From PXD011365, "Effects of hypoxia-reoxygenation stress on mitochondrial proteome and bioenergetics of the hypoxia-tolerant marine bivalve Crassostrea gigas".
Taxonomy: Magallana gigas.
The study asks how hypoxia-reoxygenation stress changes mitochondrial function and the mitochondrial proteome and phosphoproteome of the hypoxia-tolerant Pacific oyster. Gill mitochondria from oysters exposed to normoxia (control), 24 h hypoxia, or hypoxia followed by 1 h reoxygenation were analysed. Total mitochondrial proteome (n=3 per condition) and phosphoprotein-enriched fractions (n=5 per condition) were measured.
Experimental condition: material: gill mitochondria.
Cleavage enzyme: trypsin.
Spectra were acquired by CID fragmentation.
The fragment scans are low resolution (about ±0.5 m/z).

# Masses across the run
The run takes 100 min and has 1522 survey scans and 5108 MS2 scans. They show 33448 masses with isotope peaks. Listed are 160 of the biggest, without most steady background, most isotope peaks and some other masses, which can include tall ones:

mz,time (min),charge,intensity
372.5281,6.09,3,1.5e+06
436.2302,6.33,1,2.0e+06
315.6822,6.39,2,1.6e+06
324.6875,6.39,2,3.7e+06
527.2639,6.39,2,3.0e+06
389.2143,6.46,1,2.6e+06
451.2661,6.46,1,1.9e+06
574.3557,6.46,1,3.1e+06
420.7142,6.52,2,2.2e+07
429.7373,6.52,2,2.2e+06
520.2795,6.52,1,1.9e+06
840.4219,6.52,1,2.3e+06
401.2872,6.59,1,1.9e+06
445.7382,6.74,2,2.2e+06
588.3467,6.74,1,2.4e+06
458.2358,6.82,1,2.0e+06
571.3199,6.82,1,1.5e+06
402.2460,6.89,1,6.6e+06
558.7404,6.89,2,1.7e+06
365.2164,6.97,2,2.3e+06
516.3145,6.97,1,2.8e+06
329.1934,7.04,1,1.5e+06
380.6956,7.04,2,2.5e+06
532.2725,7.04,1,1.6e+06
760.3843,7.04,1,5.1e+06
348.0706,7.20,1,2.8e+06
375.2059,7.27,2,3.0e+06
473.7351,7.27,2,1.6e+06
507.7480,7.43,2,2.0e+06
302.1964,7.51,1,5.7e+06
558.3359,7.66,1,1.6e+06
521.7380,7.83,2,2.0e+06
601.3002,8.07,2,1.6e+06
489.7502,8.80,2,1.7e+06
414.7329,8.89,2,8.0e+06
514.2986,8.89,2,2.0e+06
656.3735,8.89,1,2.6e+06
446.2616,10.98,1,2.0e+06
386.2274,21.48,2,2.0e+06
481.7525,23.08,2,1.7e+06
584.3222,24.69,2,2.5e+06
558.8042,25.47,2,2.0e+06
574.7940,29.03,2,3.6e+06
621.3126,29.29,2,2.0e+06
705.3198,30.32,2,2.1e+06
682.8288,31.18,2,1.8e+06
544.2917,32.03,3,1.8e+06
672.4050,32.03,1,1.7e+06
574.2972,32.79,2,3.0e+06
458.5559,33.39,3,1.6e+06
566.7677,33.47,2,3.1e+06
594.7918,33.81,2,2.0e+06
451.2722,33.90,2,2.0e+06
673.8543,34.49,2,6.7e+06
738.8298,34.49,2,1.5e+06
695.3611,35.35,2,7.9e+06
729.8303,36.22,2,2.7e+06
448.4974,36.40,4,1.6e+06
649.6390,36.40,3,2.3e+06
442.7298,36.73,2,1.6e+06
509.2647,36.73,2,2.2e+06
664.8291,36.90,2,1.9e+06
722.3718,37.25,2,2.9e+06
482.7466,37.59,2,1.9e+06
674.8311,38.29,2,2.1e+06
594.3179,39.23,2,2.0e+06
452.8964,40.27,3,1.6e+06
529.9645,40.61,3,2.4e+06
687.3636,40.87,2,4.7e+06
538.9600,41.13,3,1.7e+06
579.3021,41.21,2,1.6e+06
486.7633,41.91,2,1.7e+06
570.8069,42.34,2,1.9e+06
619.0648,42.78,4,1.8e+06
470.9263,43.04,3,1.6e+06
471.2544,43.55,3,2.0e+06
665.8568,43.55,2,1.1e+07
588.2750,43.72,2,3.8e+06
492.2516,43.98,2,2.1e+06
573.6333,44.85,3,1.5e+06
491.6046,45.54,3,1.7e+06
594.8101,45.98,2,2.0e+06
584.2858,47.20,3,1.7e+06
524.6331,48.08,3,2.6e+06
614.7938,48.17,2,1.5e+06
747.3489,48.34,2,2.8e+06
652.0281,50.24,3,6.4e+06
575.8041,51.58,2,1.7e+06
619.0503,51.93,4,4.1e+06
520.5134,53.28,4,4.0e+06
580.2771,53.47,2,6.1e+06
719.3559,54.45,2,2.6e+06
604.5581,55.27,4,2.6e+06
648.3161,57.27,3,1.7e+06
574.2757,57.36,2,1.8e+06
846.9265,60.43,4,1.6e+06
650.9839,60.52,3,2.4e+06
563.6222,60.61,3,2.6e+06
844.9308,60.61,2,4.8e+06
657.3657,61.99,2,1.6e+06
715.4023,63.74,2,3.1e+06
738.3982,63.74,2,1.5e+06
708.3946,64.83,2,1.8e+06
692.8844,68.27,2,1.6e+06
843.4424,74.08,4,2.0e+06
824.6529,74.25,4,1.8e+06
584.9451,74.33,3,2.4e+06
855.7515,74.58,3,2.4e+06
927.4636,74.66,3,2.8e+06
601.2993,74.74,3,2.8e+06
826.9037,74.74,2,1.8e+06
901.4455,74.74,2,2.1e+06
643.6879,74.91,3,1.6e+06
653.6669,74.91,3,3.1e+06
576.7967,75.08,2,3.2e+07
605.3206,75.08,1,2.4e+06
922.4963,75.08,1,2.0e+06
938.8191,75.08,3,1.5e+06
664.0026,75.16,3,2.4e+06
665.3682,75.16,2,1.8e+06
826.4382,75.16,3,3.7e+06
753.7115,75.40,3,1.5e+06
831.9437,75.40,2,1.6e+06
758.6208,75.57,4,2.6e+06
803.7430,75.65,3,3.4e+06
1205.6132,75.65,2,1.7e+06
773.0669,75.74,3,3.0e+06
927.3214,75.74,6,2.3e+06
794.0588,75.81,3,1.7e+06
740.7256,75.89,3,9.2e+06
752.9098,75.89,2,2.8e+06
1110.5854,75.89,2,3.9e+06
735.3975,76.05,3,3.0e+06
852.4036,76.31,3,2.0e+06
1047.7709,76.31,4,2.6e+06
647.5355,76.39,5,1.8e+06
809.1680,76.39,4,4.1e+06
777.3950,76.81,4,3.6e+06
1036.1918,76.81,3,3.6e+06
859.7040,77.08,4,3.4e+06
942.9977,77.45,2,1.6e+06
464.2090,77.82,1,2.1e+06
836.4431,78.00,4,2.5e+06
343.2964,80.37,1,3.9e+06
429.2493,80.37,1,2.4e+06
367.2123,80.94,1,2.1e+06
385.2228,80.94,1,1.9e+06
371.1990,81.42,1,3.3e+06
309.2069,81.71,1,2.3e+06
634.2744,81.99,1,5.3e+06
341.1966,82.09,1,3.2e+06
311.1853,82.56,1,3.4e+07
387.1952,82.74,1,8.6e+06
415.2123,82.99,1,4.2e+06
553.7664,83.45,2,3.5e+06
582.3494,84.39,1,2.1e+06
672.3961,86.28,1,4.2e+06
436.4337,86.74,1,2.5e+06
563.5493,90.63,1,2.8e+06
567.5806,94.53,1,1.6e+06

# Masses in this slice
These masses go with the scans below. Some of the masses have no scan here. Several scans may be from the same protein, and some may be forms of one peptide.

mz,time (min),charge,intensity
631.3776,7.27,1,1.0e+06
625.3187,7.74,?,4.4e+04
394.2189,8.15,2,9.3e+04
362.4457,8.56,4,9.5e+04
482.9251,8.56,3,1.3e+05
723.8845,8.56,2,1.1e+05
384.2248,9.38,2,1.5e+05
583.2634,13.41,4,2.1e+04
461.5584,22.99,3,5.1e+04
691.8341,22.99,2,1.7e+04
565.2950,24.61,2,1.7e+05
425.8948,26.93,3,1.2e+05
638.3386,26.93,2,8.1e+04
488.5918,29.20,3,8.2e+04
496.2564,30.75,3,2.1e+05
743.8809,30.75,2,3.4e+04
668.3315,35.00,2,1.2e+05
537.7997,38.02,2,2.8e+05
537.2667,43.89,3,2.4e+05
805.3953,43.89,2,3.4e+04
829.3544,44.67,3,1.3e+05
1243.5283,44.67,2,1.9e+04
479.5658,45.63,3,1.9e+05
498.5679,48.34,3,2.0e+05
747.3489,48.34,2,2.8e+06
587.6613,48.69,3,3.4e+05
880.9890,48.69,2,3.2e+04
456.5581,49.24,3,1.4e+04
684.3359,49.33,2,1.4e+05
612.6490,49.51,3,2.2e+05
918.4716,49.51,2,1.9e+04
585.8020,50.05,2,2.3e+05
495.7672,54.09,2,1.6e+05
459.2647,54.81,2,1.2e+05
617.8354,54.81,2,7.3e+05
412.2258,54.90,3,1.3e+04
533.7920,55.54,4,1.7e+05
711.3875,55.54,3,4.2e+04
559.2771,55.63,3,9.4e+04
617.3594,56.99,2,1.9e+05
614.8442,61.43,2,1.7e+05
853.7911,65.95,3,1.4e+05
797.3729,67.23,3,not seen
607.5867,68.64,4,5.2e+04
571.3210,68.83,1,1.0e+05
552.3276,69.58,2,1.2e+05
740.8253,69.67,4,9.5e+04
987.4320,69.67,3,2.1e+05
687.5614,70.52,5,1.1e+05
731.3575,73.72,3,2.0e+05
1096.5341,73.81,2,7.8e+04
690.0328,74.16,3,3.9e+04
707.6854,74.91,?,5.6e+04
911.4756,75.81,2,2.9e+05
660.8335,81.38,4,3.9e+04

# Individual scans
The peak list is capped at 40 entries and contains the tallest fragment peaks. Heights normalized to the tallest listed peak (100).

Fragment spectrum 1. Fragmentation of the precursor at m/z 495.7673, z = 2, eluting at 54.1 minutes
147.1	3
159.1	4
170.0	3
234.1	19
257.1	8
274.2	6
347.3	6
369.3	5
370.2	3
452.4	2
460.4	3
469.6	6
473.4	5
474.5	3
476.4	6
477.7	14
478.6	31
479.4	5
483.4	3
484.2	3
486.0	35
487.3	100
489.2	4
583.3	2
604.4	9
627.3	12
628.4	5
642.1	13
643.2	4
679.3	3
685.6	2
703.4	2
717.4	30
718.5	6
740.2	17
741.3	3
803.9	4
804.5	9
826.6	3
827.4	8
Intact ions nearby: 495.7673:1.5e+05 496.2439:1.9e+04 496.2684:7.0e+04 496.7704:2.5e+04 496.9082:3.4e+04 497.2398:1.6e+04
Proposed peptides:
1. WSLQELSK (very strong)
Fragment matches: {"147.1": "y1", "234.1": "y2", "257.1": "b2-NH3", "274.2": "b2", "347.3": "y3", "369.3": "b3-H2O", "476.4": "y4", "604.4": "y5", "627.3": "b5-NH3", "628.4": "b5-NH3 M+1", "717.4": "y6", "718.5": "y6 M+1", "804.5": "y7", "827.4": "b7-NH3"}

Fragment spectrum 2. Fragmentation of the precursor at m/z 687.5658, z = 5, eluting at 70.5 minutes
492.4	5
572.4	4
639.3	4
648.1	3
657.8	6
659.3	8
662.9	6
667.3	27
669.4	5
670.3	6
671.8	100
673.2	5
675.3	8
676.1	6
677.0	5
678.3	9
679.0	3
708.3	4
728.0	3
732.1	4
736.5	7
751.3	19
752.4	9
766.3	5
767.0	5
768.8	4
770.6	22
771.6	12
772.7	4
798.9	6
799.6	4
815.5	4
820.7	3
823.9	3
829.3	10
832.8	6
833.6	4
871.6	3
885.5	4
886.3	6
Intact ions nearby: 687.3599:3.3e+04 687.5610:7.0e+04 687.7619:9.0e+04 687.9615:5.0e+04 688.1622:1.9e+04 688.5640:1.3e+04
Proposed peptides: none found

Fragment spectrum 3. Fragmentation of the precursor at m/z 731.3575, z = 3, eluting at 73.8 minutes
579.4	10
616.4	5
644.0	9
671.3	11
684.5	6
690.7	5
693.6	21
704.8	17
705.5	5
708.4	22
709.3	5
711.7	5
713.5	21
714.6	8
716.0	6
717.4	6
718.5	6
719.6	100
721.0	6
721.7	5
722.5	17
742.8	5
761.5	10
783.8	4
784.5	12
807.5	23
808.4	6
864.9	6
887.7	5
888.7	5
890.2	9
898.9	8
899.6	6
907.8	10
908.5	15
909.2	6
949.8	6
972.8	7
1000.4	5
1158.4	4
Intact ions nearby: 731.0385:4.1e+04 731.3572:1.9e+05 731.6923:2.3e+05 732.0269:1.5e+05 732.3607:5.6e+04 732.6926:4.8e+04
Proposed peptides:
1. FTEPPVLDMQQVVEDSTTR (very strong)
Fragment matches: {"579.4": "y5", "644.0": "b11^2+", "671.3": "b6", "693.6": "b12^2+", "704.8": "y12^2+", "708.4": "y6", "709.3": "y6 M+1", "761.5": "y13^2+", "784.5": "b7", "807.5": "y7", "808.4": "y7 M+1", "972.8": "y17^2+"}

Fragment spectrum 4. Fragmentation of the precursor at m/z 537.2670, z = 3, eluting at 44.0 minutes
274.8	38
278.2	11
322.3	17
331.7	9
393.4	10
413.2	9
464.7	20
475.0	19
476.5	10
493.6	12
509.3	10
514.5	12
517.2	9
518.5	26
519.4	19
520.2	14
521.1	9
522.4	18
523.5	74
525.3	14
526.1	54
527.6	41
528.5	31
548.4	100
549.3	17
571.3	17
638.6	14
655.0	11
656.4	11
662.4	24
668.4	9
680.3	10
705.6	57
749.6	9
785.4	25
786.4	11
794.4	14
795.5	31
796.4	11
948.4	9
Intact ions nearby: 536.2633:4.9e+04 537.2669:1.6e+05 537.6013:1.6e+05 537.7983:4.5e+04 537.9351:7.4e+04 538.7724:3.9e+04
Proposed peptides:
1. LGDKEIEYNPEFR (strong)
Fragment matches: {"274.8": "y4^2+", "322.3": "y2", "331.7": "y5^2+", "393.4": "b7^2+", "413.2": "y6^2+", "475.0": "b8^2+", "525.3": "b5-H2O or y8-H2O^2+", "548.4": "y4", "549.3": "y4 M+1", "571.3": "b10-H2O^2+", "656.4": "b6", "662.4": "y5", "785.4": "b7", "786.4": "b7 M+1", "948.4": "b8"}

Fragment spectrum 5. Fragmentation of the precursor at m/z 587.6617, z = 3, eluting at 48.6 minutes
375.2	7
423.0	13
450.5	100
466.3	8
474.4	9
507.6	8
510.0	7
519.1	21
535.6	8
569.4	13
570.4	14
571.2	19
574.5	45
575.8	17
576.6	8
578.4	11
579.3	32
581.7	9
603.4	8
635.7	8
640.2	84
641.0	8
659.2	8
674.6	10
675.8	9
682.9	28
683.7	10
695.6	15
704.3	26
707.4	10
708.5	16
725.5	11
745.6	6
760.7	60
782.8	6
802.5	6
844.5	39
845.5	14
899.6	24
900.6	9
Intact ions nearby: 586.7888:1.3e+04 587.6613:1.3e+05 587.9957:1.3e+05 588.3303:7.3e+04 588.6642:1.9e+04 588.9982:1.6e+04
Proposed peptides:
1. QLLQIEHPGAAEVISR (very strong)
Fragment matches: {"375.2": "y3", "450.5": "y9^2+", "466.3": "b4-NH3", "474.4": "y4", "507.6": "y14^3+", "510.0": "y10-H2O^2+", "519.1": "y10^2+", "574.5": "y11-H2O^2+", "578.4": "b5-H2O", "603.4": "y5", "640.2": "y12^2+", "674.6": "y6", "704.3": "y13^2+", "707.4": "b6-H2O", "708.5": "b6-NH3", "725.5": "b6", "745.6": "y7", "760.7": "y14^2+", "802.5": "y8", "844.5": "b7-H2O", "845.5": "b7-H2O M+1", "899.6": "y9", "900.6": "y9 M+1"}

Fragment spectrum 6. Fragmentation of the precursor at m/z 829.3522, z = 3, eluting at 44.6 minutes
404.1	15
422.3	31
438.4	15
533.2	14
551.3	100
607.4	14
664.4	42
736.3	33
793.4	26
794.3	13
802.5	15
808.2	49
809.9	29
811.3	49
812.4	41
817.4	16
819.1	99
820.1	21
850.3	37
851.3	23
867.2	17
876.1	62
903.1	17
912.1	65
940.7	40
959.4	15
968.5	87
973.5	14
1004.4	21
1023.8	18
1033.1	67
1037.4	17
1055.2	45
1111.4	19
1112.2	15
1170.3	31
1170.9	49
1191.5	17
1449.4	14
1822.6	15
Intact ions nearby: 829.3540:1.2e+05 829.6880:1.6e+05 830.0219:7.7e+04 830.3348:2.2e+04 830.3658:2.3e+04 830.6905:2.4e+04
Proposed peptides:
1. TYLTQENPDEEEDEEIEQM(+15.99)K (very strong)
Fragment matches: {"404.1": "y3-H2O", "422.3": "y3", "533.2": "y4-H2O", "551.3": "y4", "607.4": "b5", "664.4": "y5", "736.3": "b6", "793.4": "y6", "794.3": "y6 M+1", "809.9": "y13-H2O^2+", "819.1": "y13^2+", "850.3": "b7", "851.3": "b7 M+1", "876.1": "y14^2+", "903.1": "b15-H2O^2+", "912.1": "b15^2+", "940.7": "y15^2+", "959.4": "b16-H2O^2+", "968.5": "b16^2+", "1004.4": "y16^2+", "1033.1": "b17^2+", "1037.4": "y8", "1055.2": "y17^2+", "1111.4": "y18^2+", "1170.9": "b19^2+", "1191.5": "b10", "1822.6": "b15"}

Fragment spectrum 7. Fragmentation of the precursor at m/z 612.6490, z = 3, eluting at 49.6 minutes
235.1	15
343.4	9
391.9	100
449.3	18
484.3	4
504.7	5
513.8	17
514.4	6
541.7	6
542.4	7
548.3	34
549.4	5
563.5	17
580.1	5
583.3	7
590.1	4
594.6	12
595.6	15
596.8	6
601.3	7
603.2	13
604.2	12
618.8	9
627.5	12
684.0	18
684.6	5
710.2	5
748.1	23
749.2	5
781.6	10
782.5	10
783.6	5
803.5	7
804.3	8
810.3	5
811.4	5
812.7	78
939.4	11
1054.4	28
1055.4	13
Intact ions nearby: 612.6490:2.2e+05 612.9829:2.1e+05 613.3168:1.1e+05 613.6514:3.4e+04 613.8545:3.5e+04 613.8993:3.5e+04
Proposed peptides:
1. LVEQLQVEDPHPEFR (very strong)
Fragment matches: {"343.4": "y5^2+", "391.9": "y6^2+", "449.3": "y7^2+", "504.7": "y8-H2O^2+", "513.8": "y8^2+", "548.3": "y4", "549.4": "y4 M+1", "563.5": "y9^2+", "583.3": "b5", "627.5": "y10^2+", "684.0": "y11^2+", "748.1": "y12^2+", "803.5": "y13-H2O^2+", "810.3": "b7", "812.7": "y13^2+", "939.4": "b8", "1054.4": "b9", "1055.4": "b9 M+1"}

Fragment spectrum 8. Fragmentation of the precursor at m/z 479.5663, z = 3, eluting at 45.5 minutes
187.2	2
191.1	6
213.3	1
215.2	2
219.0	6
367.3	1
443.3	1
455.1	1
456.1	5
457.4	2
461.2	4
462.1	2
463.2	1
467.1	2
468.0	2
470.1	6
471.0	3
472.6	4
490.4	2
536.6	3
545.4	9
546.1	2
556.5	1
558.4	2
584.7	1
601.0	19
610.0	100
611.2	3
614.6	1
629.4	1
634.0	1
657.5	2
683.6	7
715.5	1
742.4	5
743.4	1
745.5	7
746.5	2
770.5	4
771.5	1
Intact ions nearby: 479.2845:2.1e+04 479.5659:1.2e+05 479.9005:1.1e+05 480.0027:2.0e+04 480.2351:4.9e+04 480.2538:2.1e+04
Proposed peptides:
1. AFEQEVDKWER (very strong)
Fragment matches: {"191.1": "a2", "219.0": "b2", "456.1": "y10^3+", "545.4": "y8^2+", "601.0": "y9-H2O^2+", "610.0": "y9^2+", "683.6": "y10^2+"}

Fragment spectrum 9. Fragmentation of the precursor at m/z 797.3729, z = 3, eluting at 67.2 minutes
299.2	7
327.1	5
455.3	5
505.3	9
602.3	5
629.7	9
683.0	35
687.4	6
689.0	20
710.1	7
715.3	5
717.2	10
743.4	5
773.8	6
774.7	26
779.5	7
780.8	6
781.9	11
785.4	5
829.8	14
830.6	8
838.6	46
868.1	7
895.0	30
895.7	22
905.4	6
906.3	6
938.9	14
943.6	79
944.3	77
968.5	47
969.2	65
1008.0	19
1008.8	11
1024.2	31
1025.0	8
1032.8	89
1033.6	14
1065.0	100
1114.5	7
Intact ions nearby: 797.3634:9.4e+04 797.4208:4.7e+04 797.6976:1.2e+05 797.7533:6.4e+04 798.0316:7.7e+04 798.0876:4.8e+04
Proposed peptides: no peptide assigned

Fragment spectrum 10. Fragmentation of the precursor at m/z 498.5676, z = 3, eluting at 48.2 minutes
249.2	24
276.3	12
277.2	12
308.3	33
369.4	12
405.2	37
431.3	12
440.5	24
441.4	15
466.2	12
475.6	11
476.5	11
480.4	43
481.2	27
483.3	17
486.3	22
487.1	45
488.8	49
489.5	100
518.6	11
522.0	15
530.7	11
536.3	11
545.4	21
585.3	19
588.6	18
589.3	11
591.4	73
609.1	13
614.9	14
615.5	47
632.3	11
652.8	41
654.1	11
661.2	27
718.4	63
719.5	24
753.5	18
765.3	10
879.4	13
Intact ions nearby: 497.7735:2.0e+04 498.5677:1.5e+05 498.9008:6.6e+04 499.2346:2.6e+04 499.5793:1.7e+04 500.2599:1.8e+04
Proposed peptides:
1. TADFTNDNPLETR (very strong)
Fragment matches: {"276.3": "y2", "308.3": "y5^2+", "405.2": "y3", "431.3": "b8-H2O^2+", "440.5": "b8^2+", "488.8": "b9^2+", "530.7": "y9^2+", "536.3": "b5", "545.4": "b10^2+", "615.5": "y5", "632.3": "b6-H2O", "661.2": "y11^2+", "765.3": "b7", "879.4": "b8"}

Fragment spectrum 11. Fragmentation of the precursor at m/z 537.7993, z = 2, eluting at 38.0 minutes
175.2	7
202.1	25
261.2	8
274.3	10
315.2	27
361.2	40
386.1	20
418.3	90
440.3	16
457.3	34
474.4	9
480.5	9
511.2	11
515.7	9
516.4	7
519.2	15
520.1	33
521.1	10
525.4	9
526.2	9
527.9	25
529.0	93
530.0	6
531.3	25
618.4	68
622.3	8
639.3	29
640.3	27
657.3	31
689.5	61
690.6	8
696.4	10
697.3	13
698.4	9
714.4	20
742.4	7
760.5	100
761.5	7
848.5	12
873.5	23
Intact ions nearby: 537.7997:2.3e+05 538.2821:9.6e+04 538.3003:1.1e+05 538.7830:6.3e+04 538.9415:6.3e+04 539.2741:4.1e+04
Proposed peptides:
1. EAQKSGISVR (strong)
Fragment matches: {"175.2": "y1", "274.3": "y2", "361.2": "y3", "440.3": "b4-NH3", "457.3": "b4", "474.4": "y4", "516.4": "a5", "526.2": "b5-H2O", "529.0": "prec-H2O^2+", "531.3": "y5", "618.4": "y6", "696.4": "b7-H2O", "697.3": "b7-NH3", "714.4": "b7"}

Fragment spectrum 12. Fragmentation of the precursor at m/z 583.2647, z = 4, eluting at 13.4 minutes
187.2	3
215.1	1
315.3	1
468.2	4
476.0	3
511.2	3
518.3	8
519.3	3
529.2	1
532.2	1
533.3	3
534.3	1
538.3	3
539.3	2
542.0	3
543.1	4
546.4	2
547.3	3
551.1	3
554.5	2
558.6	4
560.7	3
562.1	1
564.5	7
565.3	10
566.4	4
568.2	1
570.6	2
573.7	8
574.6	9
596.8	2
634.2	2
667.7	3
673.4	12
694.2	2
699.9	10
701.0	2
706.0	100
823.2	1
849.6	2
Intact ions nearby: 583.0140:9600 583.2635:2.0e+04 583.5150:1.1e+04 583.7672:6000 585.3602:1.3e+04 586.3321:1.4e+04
Proposed peptides: not identified

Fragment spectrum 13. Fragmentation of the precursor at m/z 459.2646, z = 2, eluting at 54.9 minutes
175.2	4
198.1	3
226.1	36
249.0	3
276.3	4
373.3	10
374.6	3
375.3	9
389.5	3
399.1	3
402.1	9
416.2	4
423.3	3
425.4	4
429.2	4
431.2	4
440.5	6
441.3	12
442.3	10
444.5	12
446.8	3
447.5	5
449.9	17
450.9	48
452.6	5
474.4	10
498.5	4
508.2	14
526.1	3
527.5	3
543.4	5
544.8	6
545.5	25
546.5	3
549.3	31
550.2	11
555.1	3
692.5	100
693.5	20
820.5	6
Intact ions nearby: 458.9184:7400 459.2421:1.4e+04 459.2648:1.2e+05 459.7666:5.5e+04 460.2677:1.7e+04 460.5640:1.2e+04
Proposed peptides:
1. PQFAVVTR (very strong)
Fragment matches: {"175.2": "y1", "198.1": "a2", "226.1": "b2", "276.3": "y2", "373.3": "b3", "375.3": "y3", "444.5": "b4", "474.4": "y4", "527.5": "y5-H2O", "543.4": "b5", "545.5": "y5", "546.5": "y5 M+1", "692.5": "y6", "693.5": "y6 M+1", "820.5": "y7"}

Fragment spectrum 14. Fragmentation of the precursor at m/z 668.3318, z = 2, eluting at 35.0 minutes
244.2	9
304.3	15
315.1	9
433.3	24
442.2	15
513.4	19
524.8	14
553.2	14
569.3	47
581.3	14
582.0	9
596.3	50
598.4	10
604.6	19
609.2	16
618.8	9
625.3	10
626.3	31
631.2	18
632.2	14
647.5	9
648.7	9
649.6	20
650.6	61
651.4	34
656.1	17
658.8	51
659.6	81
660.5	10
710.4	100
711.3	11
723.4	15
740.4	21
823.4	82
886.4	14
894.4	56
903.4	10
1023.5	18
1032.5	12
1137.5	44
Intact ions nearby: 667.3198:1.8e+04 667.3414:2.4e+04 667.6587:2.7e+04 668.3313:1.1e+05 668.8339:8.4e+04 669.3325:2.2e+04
Proposed peptides:
1. VVNEALNYEER (very strong)
Fragment matches: {"304.3": "y2", "433.3": "y3", "442.2": "b4", "513.4": "b5", "569.3": "y9^2+", "596.3": "y4", "598.4": "a6", "618.8": "y10^2+", "626.3": "b6", "659.6": "prec-H2O^2+", "710.4": "y5", "711.3": "y5 M+1", "723.4": "b7-NH3", "740.4": "b7", "823.4": "y6", "886.4": "b8-NH3", "894.4": "y7", "903.4": "b8", "1023.5": "y8", "1032.5": "b9", "1137.5": "y9"}

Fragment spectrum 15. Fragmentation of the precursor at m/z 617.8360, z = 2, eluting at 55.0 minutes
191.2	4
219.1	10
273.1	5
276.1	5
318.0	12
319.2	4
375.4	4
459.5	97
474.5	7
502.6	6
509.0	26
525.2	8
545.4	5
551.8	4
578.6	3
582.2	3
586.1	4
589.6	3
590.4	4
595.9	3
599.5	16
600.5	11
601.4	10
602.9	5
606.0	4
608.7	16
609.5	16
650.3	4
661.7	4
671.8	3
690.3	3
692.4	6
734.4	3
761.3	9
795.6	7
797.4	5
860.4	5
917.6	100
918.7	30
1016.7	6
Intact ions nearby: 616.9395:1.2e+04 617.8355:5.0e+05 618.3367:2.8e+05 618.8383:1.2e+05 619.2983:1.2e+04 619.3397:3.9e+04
Compared with scan 13, this peptide measures about 317.14 Da heavier. The two peak together, so the shorter may have broken off the longer in the ion source. The peaks in common include scan 13's y2, y3, y4, y5 and y6. Shifted by that mass: that scan's b3 to 690.3 (b6 here), b4 to 761.3 (b7 here), b5 to 860.4 (b8 here).
Proposed peptides:
1. SMVPQFAVVTR (very strong)
Fragment matches: {"191.2": "a2", "219.1": "b2", "273.1": "y5^2+", "276.1": "y2", "318.0": "b3", "375.4": "y3", "459.5": "y8^2+", "474.5": "y4", "509.0": "y9^2+", "525.2": "b5-H2O", "545.4": "y5", "608.7": "prec-H2O^2+", "690.3": "b6", "692.4": "y6", "761.3": "b7", "860.4": "b8", "917.6": "y8", "918.7": "y8 M+1", "1016.7": "y9"}

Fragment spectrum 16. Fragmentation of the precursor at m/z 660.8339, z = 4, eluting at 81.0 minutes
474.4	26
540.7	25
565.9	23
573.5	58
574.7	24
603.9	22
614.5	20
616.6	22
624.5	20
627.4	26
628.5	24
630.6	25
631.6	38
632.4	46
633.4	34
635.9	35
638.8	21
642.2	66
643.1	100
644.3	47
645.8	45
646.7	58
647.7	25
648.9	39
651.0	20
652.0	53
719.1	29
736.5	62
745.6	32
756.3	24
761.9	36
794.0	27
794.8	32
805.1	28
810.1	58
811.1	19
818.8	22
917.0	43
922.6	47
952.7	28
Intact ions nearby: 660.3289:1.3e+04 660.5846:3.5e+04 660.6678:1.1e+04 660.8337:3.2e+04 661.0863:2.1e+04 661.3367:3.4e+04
Proposed peptides: not identified

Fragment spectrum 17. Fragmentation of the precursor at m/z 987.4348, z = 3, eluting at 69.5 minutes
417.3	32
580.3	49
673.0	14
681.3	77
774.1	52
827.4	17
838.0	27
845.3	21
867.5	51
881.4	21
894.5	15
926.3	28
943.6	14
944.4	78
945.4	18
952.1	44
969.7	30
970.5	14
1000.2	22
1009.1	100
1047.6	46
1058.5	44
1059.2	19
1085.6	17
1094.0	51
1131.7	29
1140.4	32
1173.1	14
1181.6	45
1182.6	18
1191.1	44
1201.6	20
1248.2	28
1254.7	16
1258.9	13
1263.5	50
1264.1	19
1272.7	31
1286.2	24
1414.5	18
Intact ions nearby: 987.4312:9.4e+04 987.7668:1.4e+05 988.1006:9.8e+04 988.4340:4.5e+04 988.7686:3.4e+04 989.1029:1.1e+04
Proposed peptides:
1. EQWDSQAVNDLQDSYGQEWTYNQR (very strong)
Fragment matches: {"417.3": "y3", "580.3": "y4", "673.0": "y10^2+", "681.3": "y5", "774.1": "y12^2+", "827.4": "b7-H2O", "838.0": "y13^2+", "845.3": "b7", "867.5": "y6", "881.4": "b15-H2O^2+", "894.5": "y14^2+", "926.3": "b8-H2O", "944.4": "b8", "945.4": "b8 M+1", "952.1": "y15^2+", "1000.2": "y16-H2O^2+", "1009.1": "y16^2+", "1047.6": "b18^2+", "1058.5": "b9 or y17^2+", "1094.0": "y18^2+", "1131.7": "b19-H2O^2+", "1140.4": "b19^2+", "1181.6": "y9", "1182.6": "y9 M+1", "1191.1": "b20^2+", "1201.6": "y20^2+", "1258.9": "y21^2+", "1263.5": "b21-H2O^2+", "1272.7": "b21^2+"}

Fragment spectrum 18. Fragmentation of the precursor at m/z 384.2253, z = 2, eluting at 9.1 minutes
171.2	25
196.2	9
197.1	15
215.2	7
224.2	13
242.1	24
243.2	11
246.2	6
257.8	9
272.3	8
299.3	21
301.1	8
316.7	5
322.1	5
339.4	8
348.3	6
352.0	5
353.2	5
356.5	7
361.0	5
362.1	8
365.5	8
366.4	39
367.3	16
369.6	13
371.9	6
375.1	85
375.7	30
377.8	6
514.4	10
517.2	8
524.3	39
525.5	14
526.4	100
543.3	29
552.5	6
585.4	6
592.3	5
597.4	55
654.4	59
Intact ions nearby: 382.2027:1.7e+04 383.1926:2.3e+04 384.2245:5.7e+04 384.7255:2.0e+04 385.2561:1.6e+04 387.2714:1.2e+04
Proposed peptides:
1. LGAPQGPK (very strong)
Fragment matches: {"171.2": "b2", "215.2": "y4^2+", "224.2": "b3-H2O", "242.1": "b3", "299.3": "y6^2+", "301.1": "y3", "339.4": "b4", "375.1": "prec-H2O^2+", "524.3": "b6", "525.5": "b6 M+1", "526.4": "y5", "597.4": "y6", "654.4": "y7"}

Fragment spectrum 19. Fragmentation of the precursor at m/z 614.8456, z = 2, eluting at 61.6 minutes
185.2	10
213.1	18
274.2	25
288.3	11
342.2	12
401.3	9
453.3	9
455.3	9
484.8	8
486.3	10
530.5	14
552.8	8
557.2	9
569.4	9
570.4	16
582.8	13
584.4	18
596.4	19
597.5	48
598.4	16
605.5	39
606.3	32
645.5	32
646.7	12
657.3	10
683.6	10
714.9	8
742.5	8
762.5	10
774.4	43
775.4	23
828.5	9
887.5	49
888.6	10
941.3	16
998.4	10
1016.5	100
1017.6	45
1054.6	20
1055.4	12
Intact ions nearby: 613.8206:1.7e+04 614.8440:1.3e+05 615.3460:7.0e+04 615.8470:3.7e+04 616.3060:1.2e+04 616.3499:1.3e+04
Proposed peptides:
1. LVELEDEILR (very strong)
Fragment matches: {"185.2": "a2", "213.1": "b2", "288.3": "y2", "342.2": "b3", "401.3": "y3", "455.3": "b4", "530.5": "y4", "584.4": "b5", "605.5": "prec-H2O^2+", "645.5": "y5", "646.7": "y5 M+1", "774.4": "y6", "775.4": "y6 M+1", "828.5": "b7", "887.5": "y7", "888.6": "y7 M+1", "1016.5": "y8", "1017.6": "y8 M+1", "1054.6": "b9", "1055.4": "b9 M+1"}

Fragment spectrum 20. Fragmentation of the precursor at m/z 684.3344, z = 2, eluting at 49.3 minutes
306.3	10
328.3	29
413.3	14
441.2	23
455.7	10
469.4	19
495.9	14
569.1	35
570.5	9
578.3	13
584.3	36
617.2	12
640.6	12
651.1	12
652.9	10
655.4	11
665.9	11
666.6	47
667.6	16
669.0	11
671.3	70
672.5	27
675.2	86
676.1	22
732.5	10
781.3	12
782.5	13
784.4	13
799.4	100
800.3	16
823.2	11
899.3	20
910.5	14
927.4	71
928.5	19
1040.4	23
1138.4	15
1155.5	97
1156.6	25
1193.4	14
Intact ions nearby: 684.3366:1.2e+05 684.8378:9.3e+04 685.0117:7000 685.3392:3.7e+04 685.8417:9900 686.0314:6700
Proposed peptides:
1. VIDLQQSDYMR (very strong)
Fragment matches: {"306.3": "y2", "328.3": "b3", "413.3": "a4", "441.2": "b4", "469.4": "y3", "569.1": "b5", "578.3": "y9^2+", "584.3": "y4", "671.3": "y5", "672.5": "y5 M+1", "675.2": "prec-H2O^2+", "781.3": "y6-H2O", "784.4": "b7", "799.4": "y6", "800.3": "y6 M+1", "899.3": "b8", "927.4": "y7", "928.5": "y7 M+1", "1040.4": "y8", "1138.4": "y9-NH3", "1155.5": "y9", "1156.6": "y9 M+1", "1193.4": "b10"}

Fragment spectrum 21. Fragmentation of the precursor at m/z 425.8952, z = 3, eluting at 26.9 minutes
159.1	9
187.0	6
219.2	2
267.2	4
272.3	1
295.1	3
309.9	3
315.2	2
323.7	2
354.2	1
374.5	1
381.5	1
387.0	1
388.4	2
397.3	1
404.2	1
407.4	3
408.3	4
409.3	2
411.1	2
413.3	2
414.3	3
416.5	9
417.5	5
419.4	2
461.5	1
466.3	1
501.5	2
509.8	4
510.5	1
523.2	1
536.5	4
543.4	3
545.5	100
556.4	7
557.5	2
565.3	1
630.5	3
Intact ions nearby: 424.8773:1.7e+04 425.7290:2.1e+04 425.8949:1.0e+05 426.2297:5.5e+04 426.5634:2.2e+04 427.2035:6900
Proposed peptides:
1. DAAPSTSGSAKKR (very strong)
Fragment matches: {"159.1": "a2", "187.0": "b2", "509.8": "y10^2+", "536.5": "y11-H2O^2+", "543.4": "b6", "545.5": "y11^2+", "630.5": "b7"}

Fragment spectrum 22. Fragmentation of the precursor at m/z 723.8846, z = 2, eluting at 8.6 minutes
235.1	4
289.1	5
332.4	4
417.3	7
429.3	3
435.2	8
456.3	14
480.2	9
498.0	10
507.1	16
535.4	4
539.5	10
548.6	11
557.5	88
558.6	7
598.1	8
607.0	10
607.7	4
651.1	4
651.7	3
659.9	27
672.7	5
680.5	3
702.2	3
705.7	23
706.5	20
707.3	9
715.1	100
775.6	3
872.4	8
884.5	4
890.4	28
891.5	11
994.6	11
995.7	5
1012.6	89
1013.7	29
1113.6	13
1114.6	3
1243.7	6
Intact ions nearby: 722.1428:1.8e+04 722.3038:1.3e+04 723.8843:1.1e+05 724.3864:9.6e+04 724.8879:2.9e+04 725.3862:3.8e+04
Proposed peptides:
1. YAVTPGGEDPKKGK (very strong)
Fragment matches: {"235.1": "b2", "332.4": "y3", "417.3": "b4-H2O", "435.2": "b4", "498.0": "y10-H2O^2+", "507.1": "y10^2+", "539.5": "y5-H2O", "557.5": "y5", "558.6": "y5 M+1", "598.1": "y12-H2O^2+", "607.0": "y12^2+", "651.1": "b13^2+", "672.7": "y6", "715.1": "prec-H2O^2+", "775.6": "b8", "872.4": "b9-H2O", "890.4": "b9", "891.5": "b9 M+1", "994.6": "y10-H2O", "1012.6": "y10", "1013.7": "y10 M+1", "1113.6": "y11", "1114.6": "y11 M+1", "1243.7": "b12"}

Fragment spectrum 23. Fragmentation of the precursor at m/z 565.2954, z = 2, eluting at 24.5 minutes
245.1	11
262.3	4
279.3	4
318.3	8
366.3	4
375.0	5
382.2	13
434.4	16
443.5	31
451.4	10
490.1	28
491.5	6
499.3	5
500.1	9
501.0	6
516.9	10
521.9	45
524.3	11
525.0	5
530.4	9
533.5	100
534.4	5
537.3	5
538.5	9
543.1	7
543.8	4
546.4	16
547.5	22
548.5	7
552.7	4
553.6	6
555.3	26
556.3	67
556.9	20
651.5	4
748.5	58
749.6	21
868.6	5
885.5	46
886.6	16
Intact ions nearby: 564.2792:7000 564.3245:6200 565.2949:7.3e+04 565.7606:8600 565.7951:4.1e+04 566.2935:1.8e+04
Proposed peptides: none found

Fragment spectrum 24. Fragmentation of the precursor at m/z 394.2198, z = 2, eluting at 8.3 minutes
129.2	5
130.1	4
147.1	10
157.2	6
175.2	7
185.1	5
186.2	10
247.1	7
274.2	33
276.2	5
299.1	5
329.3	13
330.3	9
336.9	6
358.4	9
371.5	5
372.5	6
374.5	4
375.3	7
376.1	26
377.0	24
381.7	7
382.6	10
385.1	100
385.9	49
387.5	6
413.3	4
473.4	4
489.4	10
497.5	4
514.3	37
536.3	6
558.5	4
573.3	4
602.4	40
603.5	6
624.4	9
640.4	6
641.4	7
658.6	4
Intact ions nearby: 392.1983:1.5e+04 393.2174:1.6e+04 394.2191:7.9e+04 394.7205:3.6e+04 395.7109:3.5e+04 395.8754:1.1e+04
Proposed peptides:
1. ANINVEK (strong)
Fragment matches: {"129.2": "y1-H2O", "147.1": "y1", "186.2": "b2", "276.2": "y2", "299.1": "b3", "375.3": "y3", "385.1": "prec-H2O^2+", "413.3": "b4", "489.4": "y4", "602.4": "y5", "603.5": "y5 M+1", "624.4": "b6-NH3", "641.4": "b6"}

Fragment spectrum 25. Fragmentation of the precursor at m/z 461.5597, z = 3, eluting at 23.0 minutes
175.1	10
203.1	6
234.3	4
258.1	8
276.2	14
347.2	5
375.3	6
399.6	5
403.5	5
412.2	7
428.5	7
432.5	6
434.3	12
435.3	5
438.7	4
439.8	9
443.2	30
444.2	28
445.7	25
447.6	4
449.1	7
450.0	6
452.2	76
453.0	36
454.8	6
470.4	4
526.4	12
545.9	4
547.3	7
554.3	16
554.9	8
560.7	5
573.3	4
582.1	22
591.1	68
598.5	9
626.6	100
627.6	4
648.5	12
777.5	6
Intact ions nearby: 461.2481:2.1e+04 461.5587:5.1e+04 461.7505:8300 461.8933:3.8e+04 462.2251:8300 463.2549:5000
Proposed peptides:
1. MAELKQQYDEK (very strong)
Fragment matches: {"175.1": "a2", "203.1": "b2", "276.2": "y2", "526.4": "y8^2+", "554.3": "y4", "573.3": "b5", "582.1": "y9-H2O^2+", "591.1": "y9^2+", "626.6": "y10^2+"}

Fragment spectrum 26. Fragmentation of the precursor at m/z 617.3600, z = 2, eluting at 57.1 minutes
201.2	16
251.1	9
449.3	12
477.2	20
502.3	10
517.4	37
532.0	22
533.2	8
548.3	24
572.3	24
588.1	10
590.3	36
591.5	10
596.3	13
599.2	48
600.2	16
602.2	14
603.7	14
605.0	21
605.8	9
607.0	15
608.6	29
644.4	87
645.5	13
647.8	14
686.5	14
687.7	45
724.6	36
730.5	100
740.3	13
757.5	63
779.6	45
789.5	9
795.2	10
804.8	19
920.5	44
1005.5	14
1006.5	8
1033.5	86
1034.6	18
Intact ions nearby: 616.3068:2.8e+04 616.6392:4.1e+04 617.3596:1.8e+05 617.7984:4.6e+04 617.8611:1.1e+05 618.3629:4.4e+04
Proposed peptides:
1. TVLYIPTEGLK (very strong)
Fragment matches: {"201.2": "b2", "449.3": "a4", "477.2": "b4", "517.4": "y9^2+", "572.3": "b5-H2O", "590.3": "b5", "591.5": "b5 M+1", "608.6": "prec-H2O^2+", "644.4": "y6", "645.5": "y6 M+1", "757.5": "y7", "920.5": "y8", "1033.5": "y9", "1034.6": "y9 M+1"}

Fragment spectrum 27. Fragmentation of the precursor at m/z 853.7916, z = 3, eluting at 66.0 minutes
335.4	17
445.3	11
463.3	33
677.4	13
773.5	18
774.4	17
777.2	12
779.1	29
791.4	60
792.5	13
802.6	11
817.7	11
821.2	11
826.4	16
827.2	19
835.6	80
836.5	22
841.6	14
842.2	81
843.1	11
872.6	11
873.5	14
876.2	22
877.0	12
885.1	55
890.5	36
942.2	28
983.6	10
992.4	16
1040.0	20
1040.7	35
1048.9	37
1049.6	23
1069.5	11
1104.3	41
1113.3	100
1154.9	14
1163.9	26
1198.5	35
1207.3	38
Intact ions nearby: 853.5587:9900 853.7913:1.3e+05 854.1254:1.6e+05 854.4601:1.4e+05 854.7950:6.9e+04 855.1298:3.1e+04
Proposed peptides:
1. LLNETKGSLLDDEQLVNTLQTSK (very strong)
Fragment matches: {"335.4": "y3", "445.3": "y4-H2O", "463.3": "y4", "677.4": "y6", "773.5": "y7-H2O", "779.1": "b14^2+", "791.4": "y7", "792.5": "y7 M+1", "802.6": "y14^2+", "826.4": "b8-NH3 or b15-H2O^2+", "835.6": "b15^2+", "873.5": "y8-NH3", "876.2": "b16-H2O^2+", "885.1": "b16^2+", "890.5": "y8", "942.2": "b17^2+", "983.6": "b18-H2O^2+", "992.4": "b18^2+", "1040.0": "b19-H2O^2+", "1048.9": "b19^2+", "1069.5": "b10", "1104.3": "b20-H2O^2+", "1113.3": "b20^2+", "1154.9": "b21-H2O^2+", "1163.9": "b21^2+", "1207.3": "b22^2+"}

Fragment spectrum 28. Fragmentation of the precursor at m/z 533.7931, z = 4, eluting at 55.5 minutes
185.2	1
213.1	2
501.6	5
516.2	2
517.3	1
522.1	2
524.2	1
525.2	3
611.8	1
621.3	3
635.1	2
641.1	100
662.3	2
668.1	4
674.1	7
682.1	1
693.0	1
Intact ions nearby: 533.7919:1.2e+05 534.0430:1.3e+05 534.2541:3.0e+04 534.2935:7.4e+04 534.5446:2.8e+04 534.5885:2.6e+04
Proposed peptides:
1. IVSSEDVGKDEASVQSLLKK (strong)
Fragment matches: {"213.1": "b2", "516.2": "b5", "641.1": "y18^3+"}

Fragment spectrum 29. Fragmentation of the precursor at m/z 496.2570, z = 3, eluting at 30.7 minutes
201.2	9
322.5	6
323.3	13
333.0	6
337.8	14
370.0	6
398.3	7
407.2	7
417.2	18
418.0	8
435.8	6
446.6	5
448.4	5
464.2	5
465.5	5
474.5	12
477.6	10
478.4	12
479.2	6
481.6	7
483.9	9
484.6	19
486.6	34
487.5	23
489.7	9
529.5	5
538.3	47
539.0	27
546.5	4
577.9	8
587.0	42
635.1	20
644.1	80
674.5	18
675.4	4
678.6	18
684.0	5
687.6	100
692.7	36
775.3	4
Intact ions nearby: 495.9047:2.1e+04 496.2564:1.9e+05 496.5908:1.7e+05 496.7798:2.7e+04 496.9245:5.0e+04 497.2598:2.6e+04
Proposed peptides:
1. LSNPHYTPEISTK (very strong)
Fragment matches: {"201.2": "b2", "337.8": "y6^2+", "398.3": "b7-H2O^2+", "407.2": "b7^2+", "448.4": "y4", "538.3": "y9^2+", "577.9": "y10-H2O^2+", "587.0": "y10^2+", "644.1": "y11^2+", "674.5": "y6", "675.4": "y6 M+1", "687.6": "y12^2+", "775.3": "y7"}

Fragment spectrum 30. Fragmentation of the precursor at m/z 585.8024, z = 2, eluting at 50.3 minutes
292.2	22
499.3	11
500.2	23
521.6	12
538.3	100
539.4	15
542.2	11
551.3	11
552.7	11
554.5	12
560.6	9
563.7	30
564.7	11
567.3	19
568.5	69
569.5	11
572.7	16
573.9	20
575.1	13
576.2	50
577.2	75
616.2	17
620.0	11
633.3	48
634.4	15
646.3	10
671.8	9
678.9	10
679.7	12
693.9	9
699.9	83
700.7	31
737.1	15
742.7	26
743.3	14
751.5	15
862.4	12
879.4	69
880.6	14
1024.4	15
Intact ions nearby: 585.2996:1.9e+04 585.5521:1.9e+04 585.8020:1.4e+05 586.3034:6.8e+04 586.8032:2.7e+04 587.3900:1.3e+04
Proposed peptides:
1. YQQNVPFFK (very strong)
Fragment matches: {"292.2": "b2", "538.3": "y4", "539.4": "y4 M+1", "577.2": "prec-H2O^2+", "616.2": "b5-NH3", "633.3": "b5", "634.4": "b5 M+1", "751.5": "y6", "879.4": "y7", "880.6": "y7 M+1", "1024.4": "b8"}

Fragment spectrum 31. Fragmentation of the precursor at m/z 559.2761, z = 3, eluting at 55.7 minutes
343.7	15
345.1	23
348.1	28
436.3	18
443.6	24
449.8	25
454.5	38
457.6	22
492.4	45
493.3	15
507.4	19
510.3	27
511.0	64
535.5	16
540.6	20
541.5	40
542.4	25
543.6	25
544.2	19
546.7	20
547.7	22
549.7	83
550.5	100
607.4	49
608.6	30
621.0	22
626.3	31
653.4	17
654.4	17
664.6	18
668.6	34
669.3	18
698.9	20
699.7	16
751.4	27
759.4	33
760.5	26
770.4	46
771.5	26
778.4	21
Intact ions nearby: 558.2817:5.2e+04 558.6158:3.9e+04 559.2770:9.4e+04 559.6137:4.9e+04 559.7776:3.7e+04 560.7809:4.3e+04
Proposed peptides:
1. SSERPPMLDINFNR (very weak)
Fragment matches: {"436.3": "y3", "449.8": "b8^2+", "507.4": "b9^2+", "550.5": "y4", "621.0": "b11^2+", "751.4": "y12^2+ or b13^2+", "778.4": "y6"}

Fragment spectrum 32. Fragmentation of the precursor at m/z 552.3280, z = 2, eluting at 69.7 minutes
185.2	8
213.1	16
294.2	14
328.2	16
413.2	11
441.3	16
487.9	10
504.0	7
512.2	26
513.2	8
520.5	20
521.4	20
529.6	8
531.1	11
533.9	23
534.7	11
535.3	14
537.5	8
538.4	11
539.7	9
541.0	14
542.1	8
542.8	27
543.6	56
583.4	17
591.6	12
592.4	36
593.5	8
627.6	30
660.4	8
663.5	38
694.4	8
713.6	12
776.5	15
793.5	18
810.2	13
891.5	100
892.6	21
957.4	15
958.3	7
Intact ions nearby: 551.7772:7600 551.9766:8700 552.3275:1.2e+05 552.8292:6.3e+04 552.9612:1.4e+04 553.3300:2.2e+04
Proposed peptides:
1. VLDLAANIFK (very strong)
Fragment matches: {"185.2": "a2", "213.1": "b2", "294.2": "y2", "328.2": "b3", "413.2": "a4", "441.3": "b4", "512.2": "b5", "513.2": "b5 M+1", "543.6": "prec-H2O^2+", "583.4": "b6", "592.4": "y5", "593.5": "y5 M+1", "663.5": "y6", "776.5": "y7", "793.5": "b8-NH3", "891.5": "y8", "892.6": "y8 M+1", "957.4": "b9", "958.3": "b9 M+1"}

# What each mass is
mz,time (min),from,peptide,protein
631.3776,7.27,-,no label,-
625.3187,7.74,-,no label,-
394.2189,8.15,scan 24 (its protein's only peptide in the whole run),ANINVEK,Ras-related protein Rab-10 (K1R4S7) (rests on one peptide)
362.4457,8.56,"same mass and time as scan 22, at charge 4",YAVTPGGEDPKKGK,Sodium/potassium-transporting ATPase subunit alpha (K1R0L4)
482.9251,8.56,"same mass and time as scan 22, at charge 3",YAVTPGGEDPKKGK,Sodium/potassium-transporting ATPase subunit alpha (K1R0L4)
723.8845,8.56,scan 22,YAVTPGGEDPKKGK,Sodium/potassium-transporting ATPase subunit alpha (K1R0L4)
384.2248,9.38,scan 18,LGAPQGPK,Fibronectin type-III domain-containing protein (K1PTQ6)
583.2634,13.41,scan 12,no label,-
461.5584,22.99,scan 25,MAELKQQYDEK,Dynein axonemal heavy chain 2 (A0A8W8IH87)
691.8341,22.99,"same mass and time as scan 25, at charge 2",MAELKQQYDEK,Dynein axonemal heavy chain 2 (A0A8W8IH87)
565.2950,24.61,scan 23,no label,-
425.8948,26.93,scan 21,DAAPSTSGSAKKR,Poly [ADP-ribose] polymerase (A0A8W8I2B4)
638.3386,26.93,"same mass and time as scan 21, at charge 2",DAAPSTSGSAKKR,Poly [ADP-ribose] polymerase (A0A8W8I2B4)
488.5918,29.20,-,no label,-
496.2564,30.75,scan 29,LSNPHYTPEISTK,Dynein axonemal heavy chain 2 (A0A8W8IH87)
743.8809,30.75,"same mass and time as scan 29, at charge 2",LSNPHYTPEISTK,Dynein axonemal heavy chain 2 (A0A8W8IH87)
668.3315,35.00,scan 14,VVNEALNYEER,Poly [ADP-ribose] polymerase (A0A8W8I2B4)
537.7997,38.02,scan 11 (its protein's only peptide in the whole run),EAQKSGISVR,Uncharacterized protein (A0A8W8MI77) (rests on one peptide)
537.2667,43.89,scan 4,LGDKEIEYNPEFR,Dynein axonemal heavy chain 2 (A0A8W8IH87)
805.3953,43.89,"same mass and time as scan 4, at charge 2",LGDKEIEYNPEFR,Dynein axonemal heavy chain 2 (A0A8W8IH87)
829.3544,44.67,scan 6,TYLTQENPDEEEDEEIEQM(+15.99)K,ABC-type glutathione-S-conjugate transporter (A0A8W8KS48)
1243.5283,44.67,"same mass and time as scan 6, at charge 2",TYLTQENPDEEEDEEIEQM(+15.99)K,ABC-type glutathione-S-conjugate transporter (A0A8W8KS48)
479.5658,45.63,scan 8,AFEQEVDKWER,Dynein axonemal heavy chain 2 (A0A8W8IH87)
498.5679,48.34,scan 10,TADFTNDNPLETR,Sodium/potassium-transporting ATPase subunit alpha (K1R0L4)
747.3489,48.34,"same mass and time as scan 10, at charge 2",TADFTNDNPLETR,Sodium/potassium-transporting ATPase subunit alpha (K1R0L4)
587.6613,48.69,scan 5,QLLQIEHPGAAEVISR,Spectrin beta chain (K1QFR9)
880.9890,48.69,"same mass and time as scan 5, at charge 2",QLLQIEHPGAAEVISR,Spectrin beta chain (K1QFR9)
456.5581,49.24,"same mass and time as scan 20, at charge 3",VIDLQQSDYMR,Dynein axonemal heavy chain 2 (A0A8W8IH87)
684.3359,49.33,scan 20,VIDLQQSDYMR,Dynein axonemal heavy chain 2 (A0A8W8IH87)
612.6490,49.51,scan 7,LVEQLQVEDPHPEFR,Dynein axonemal heavy chain 2 (A0A8W8IH87)
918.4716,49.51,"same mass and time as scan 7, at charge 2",LVEQLQVEDPHPEFR,Dynein axonemal heavy chain 2 (A0A8W8IH87)
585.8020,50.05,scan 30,YQQNVPFFK,Dynein axonemal heavy chain 2 (A0A8W8IH87)
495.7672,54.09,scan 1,WSLQELSK,Dynein axonemal heavy chain 2 (A0A8W8IH87)
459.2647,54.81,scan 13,PQFAVVTR,Sodium/potassium-transporting ATPase subunit alpha (K1R0L4)
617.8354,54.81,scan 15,SMVPQFAVVTR,Sodium/potassium-transporting ATPase subunit alpha (K1R0L4)
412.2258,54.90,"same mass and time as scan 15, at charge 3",SMVPQFAVVTR,Sodium/potassium-transporting ATPase subunit alpha (K1R0L4)
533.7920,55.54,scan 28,IVSSEDVGKDEASVQSLLKK,Spectrin beta chain (K1QFR9)
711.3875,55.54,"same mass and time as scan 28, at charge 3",IVSSEDVGKDEASVQSLLKK,Spectrin beta chain (K1QFR9)
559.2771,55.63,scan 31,SSERPPMLDINFNR (only a guess),"Dynein axonemal heavy chain 2 (A0A8W8IH87), if the peptide is right"
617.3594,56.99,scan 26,TVLYIPTEGLK,Dynein axonemal heavy chain 2 (A0A8W8IH87)
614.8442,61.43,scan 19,LVELEDEILR,Dynein axonemal heavy chain 2 (A0A8W8IH87)
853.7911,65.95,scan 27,LLNETKGSLLDDEQLVNTLQTSK,Dynein axonemal heavy chain 2 (A0A8W8IH87)
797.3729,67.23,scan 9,no label,-
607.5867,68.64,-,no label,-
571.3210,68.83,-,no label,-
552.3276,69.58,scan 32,VLDLAANIFK,Dynein axonemal heavy chain 2 (A0A8W8IH87)
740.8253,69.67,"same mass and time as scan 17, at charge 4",EQWDSQAVNDLQDSYGQEWTYNQR,Sodium/potassium-transporting ATPase subunit alpha (K1R0L4)
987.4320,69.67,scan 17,EQWDSQAVNDLQDSYGQEWTYNQR,Sodium/potassium-transporting ATPase subunit alpha (K1R0L4)
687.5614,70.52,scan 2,no label,-
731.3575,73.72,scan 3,FTEPPVLDMQQVVEDSTTR,Dynein axonemal heavy chain 2 (A0A8W8IH87)
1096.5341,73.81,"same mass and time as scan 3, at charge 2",FTEPPVLDMQQVVEDSTTR,Dynein axonemal heavy chain 2 (A0A8W8IH87)
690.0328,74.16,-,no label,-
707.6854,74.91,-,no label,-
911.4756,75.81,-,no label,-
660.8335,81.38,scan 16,no label,-

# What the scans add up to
- Scans 1, 3, 4, 7, 8, 19, 20, 25, 26, 27, 29, 30 and 32: 13 peptides of Dynein axonemal heavy chain 2 (A0A8W8IH87, Magallana gigas). These scans cover residues 551-561, 1256-1263, 1829-1839, 2788-2796, 3696-3706, 3864-3874, 3918-3930, 3937-3949, 3996-4028, 4264-4282, 4357-4371 and 4601-4610 of its 4874 residues. Scan 31 may belong here too.
- Scans 5 and 28: 2 peptides of Spectrin beta chain (CGI_10013845, K1QFR9, Magallana gigas). These scans cover residues 761-780 and 909-924 of its 2419 residues.
- Scans 10, 13, 15, 17 and 22: 5 peptides of Sodium/potassium-transporting ATPase subunit alpha (CGI_10005591, K1R0L4, Magallana gigas). These scans cover residues 54-67, 207-217, 272-284 and 915-938 of its 1050 residues.
- Scans 14 and 21: 2 peptides of Poly [ADP-ribose] polymerase (A0A8W8I2B4, Magallana gigas). These scans cover residues 40-52 and 1375-1385 of its 2460 residues.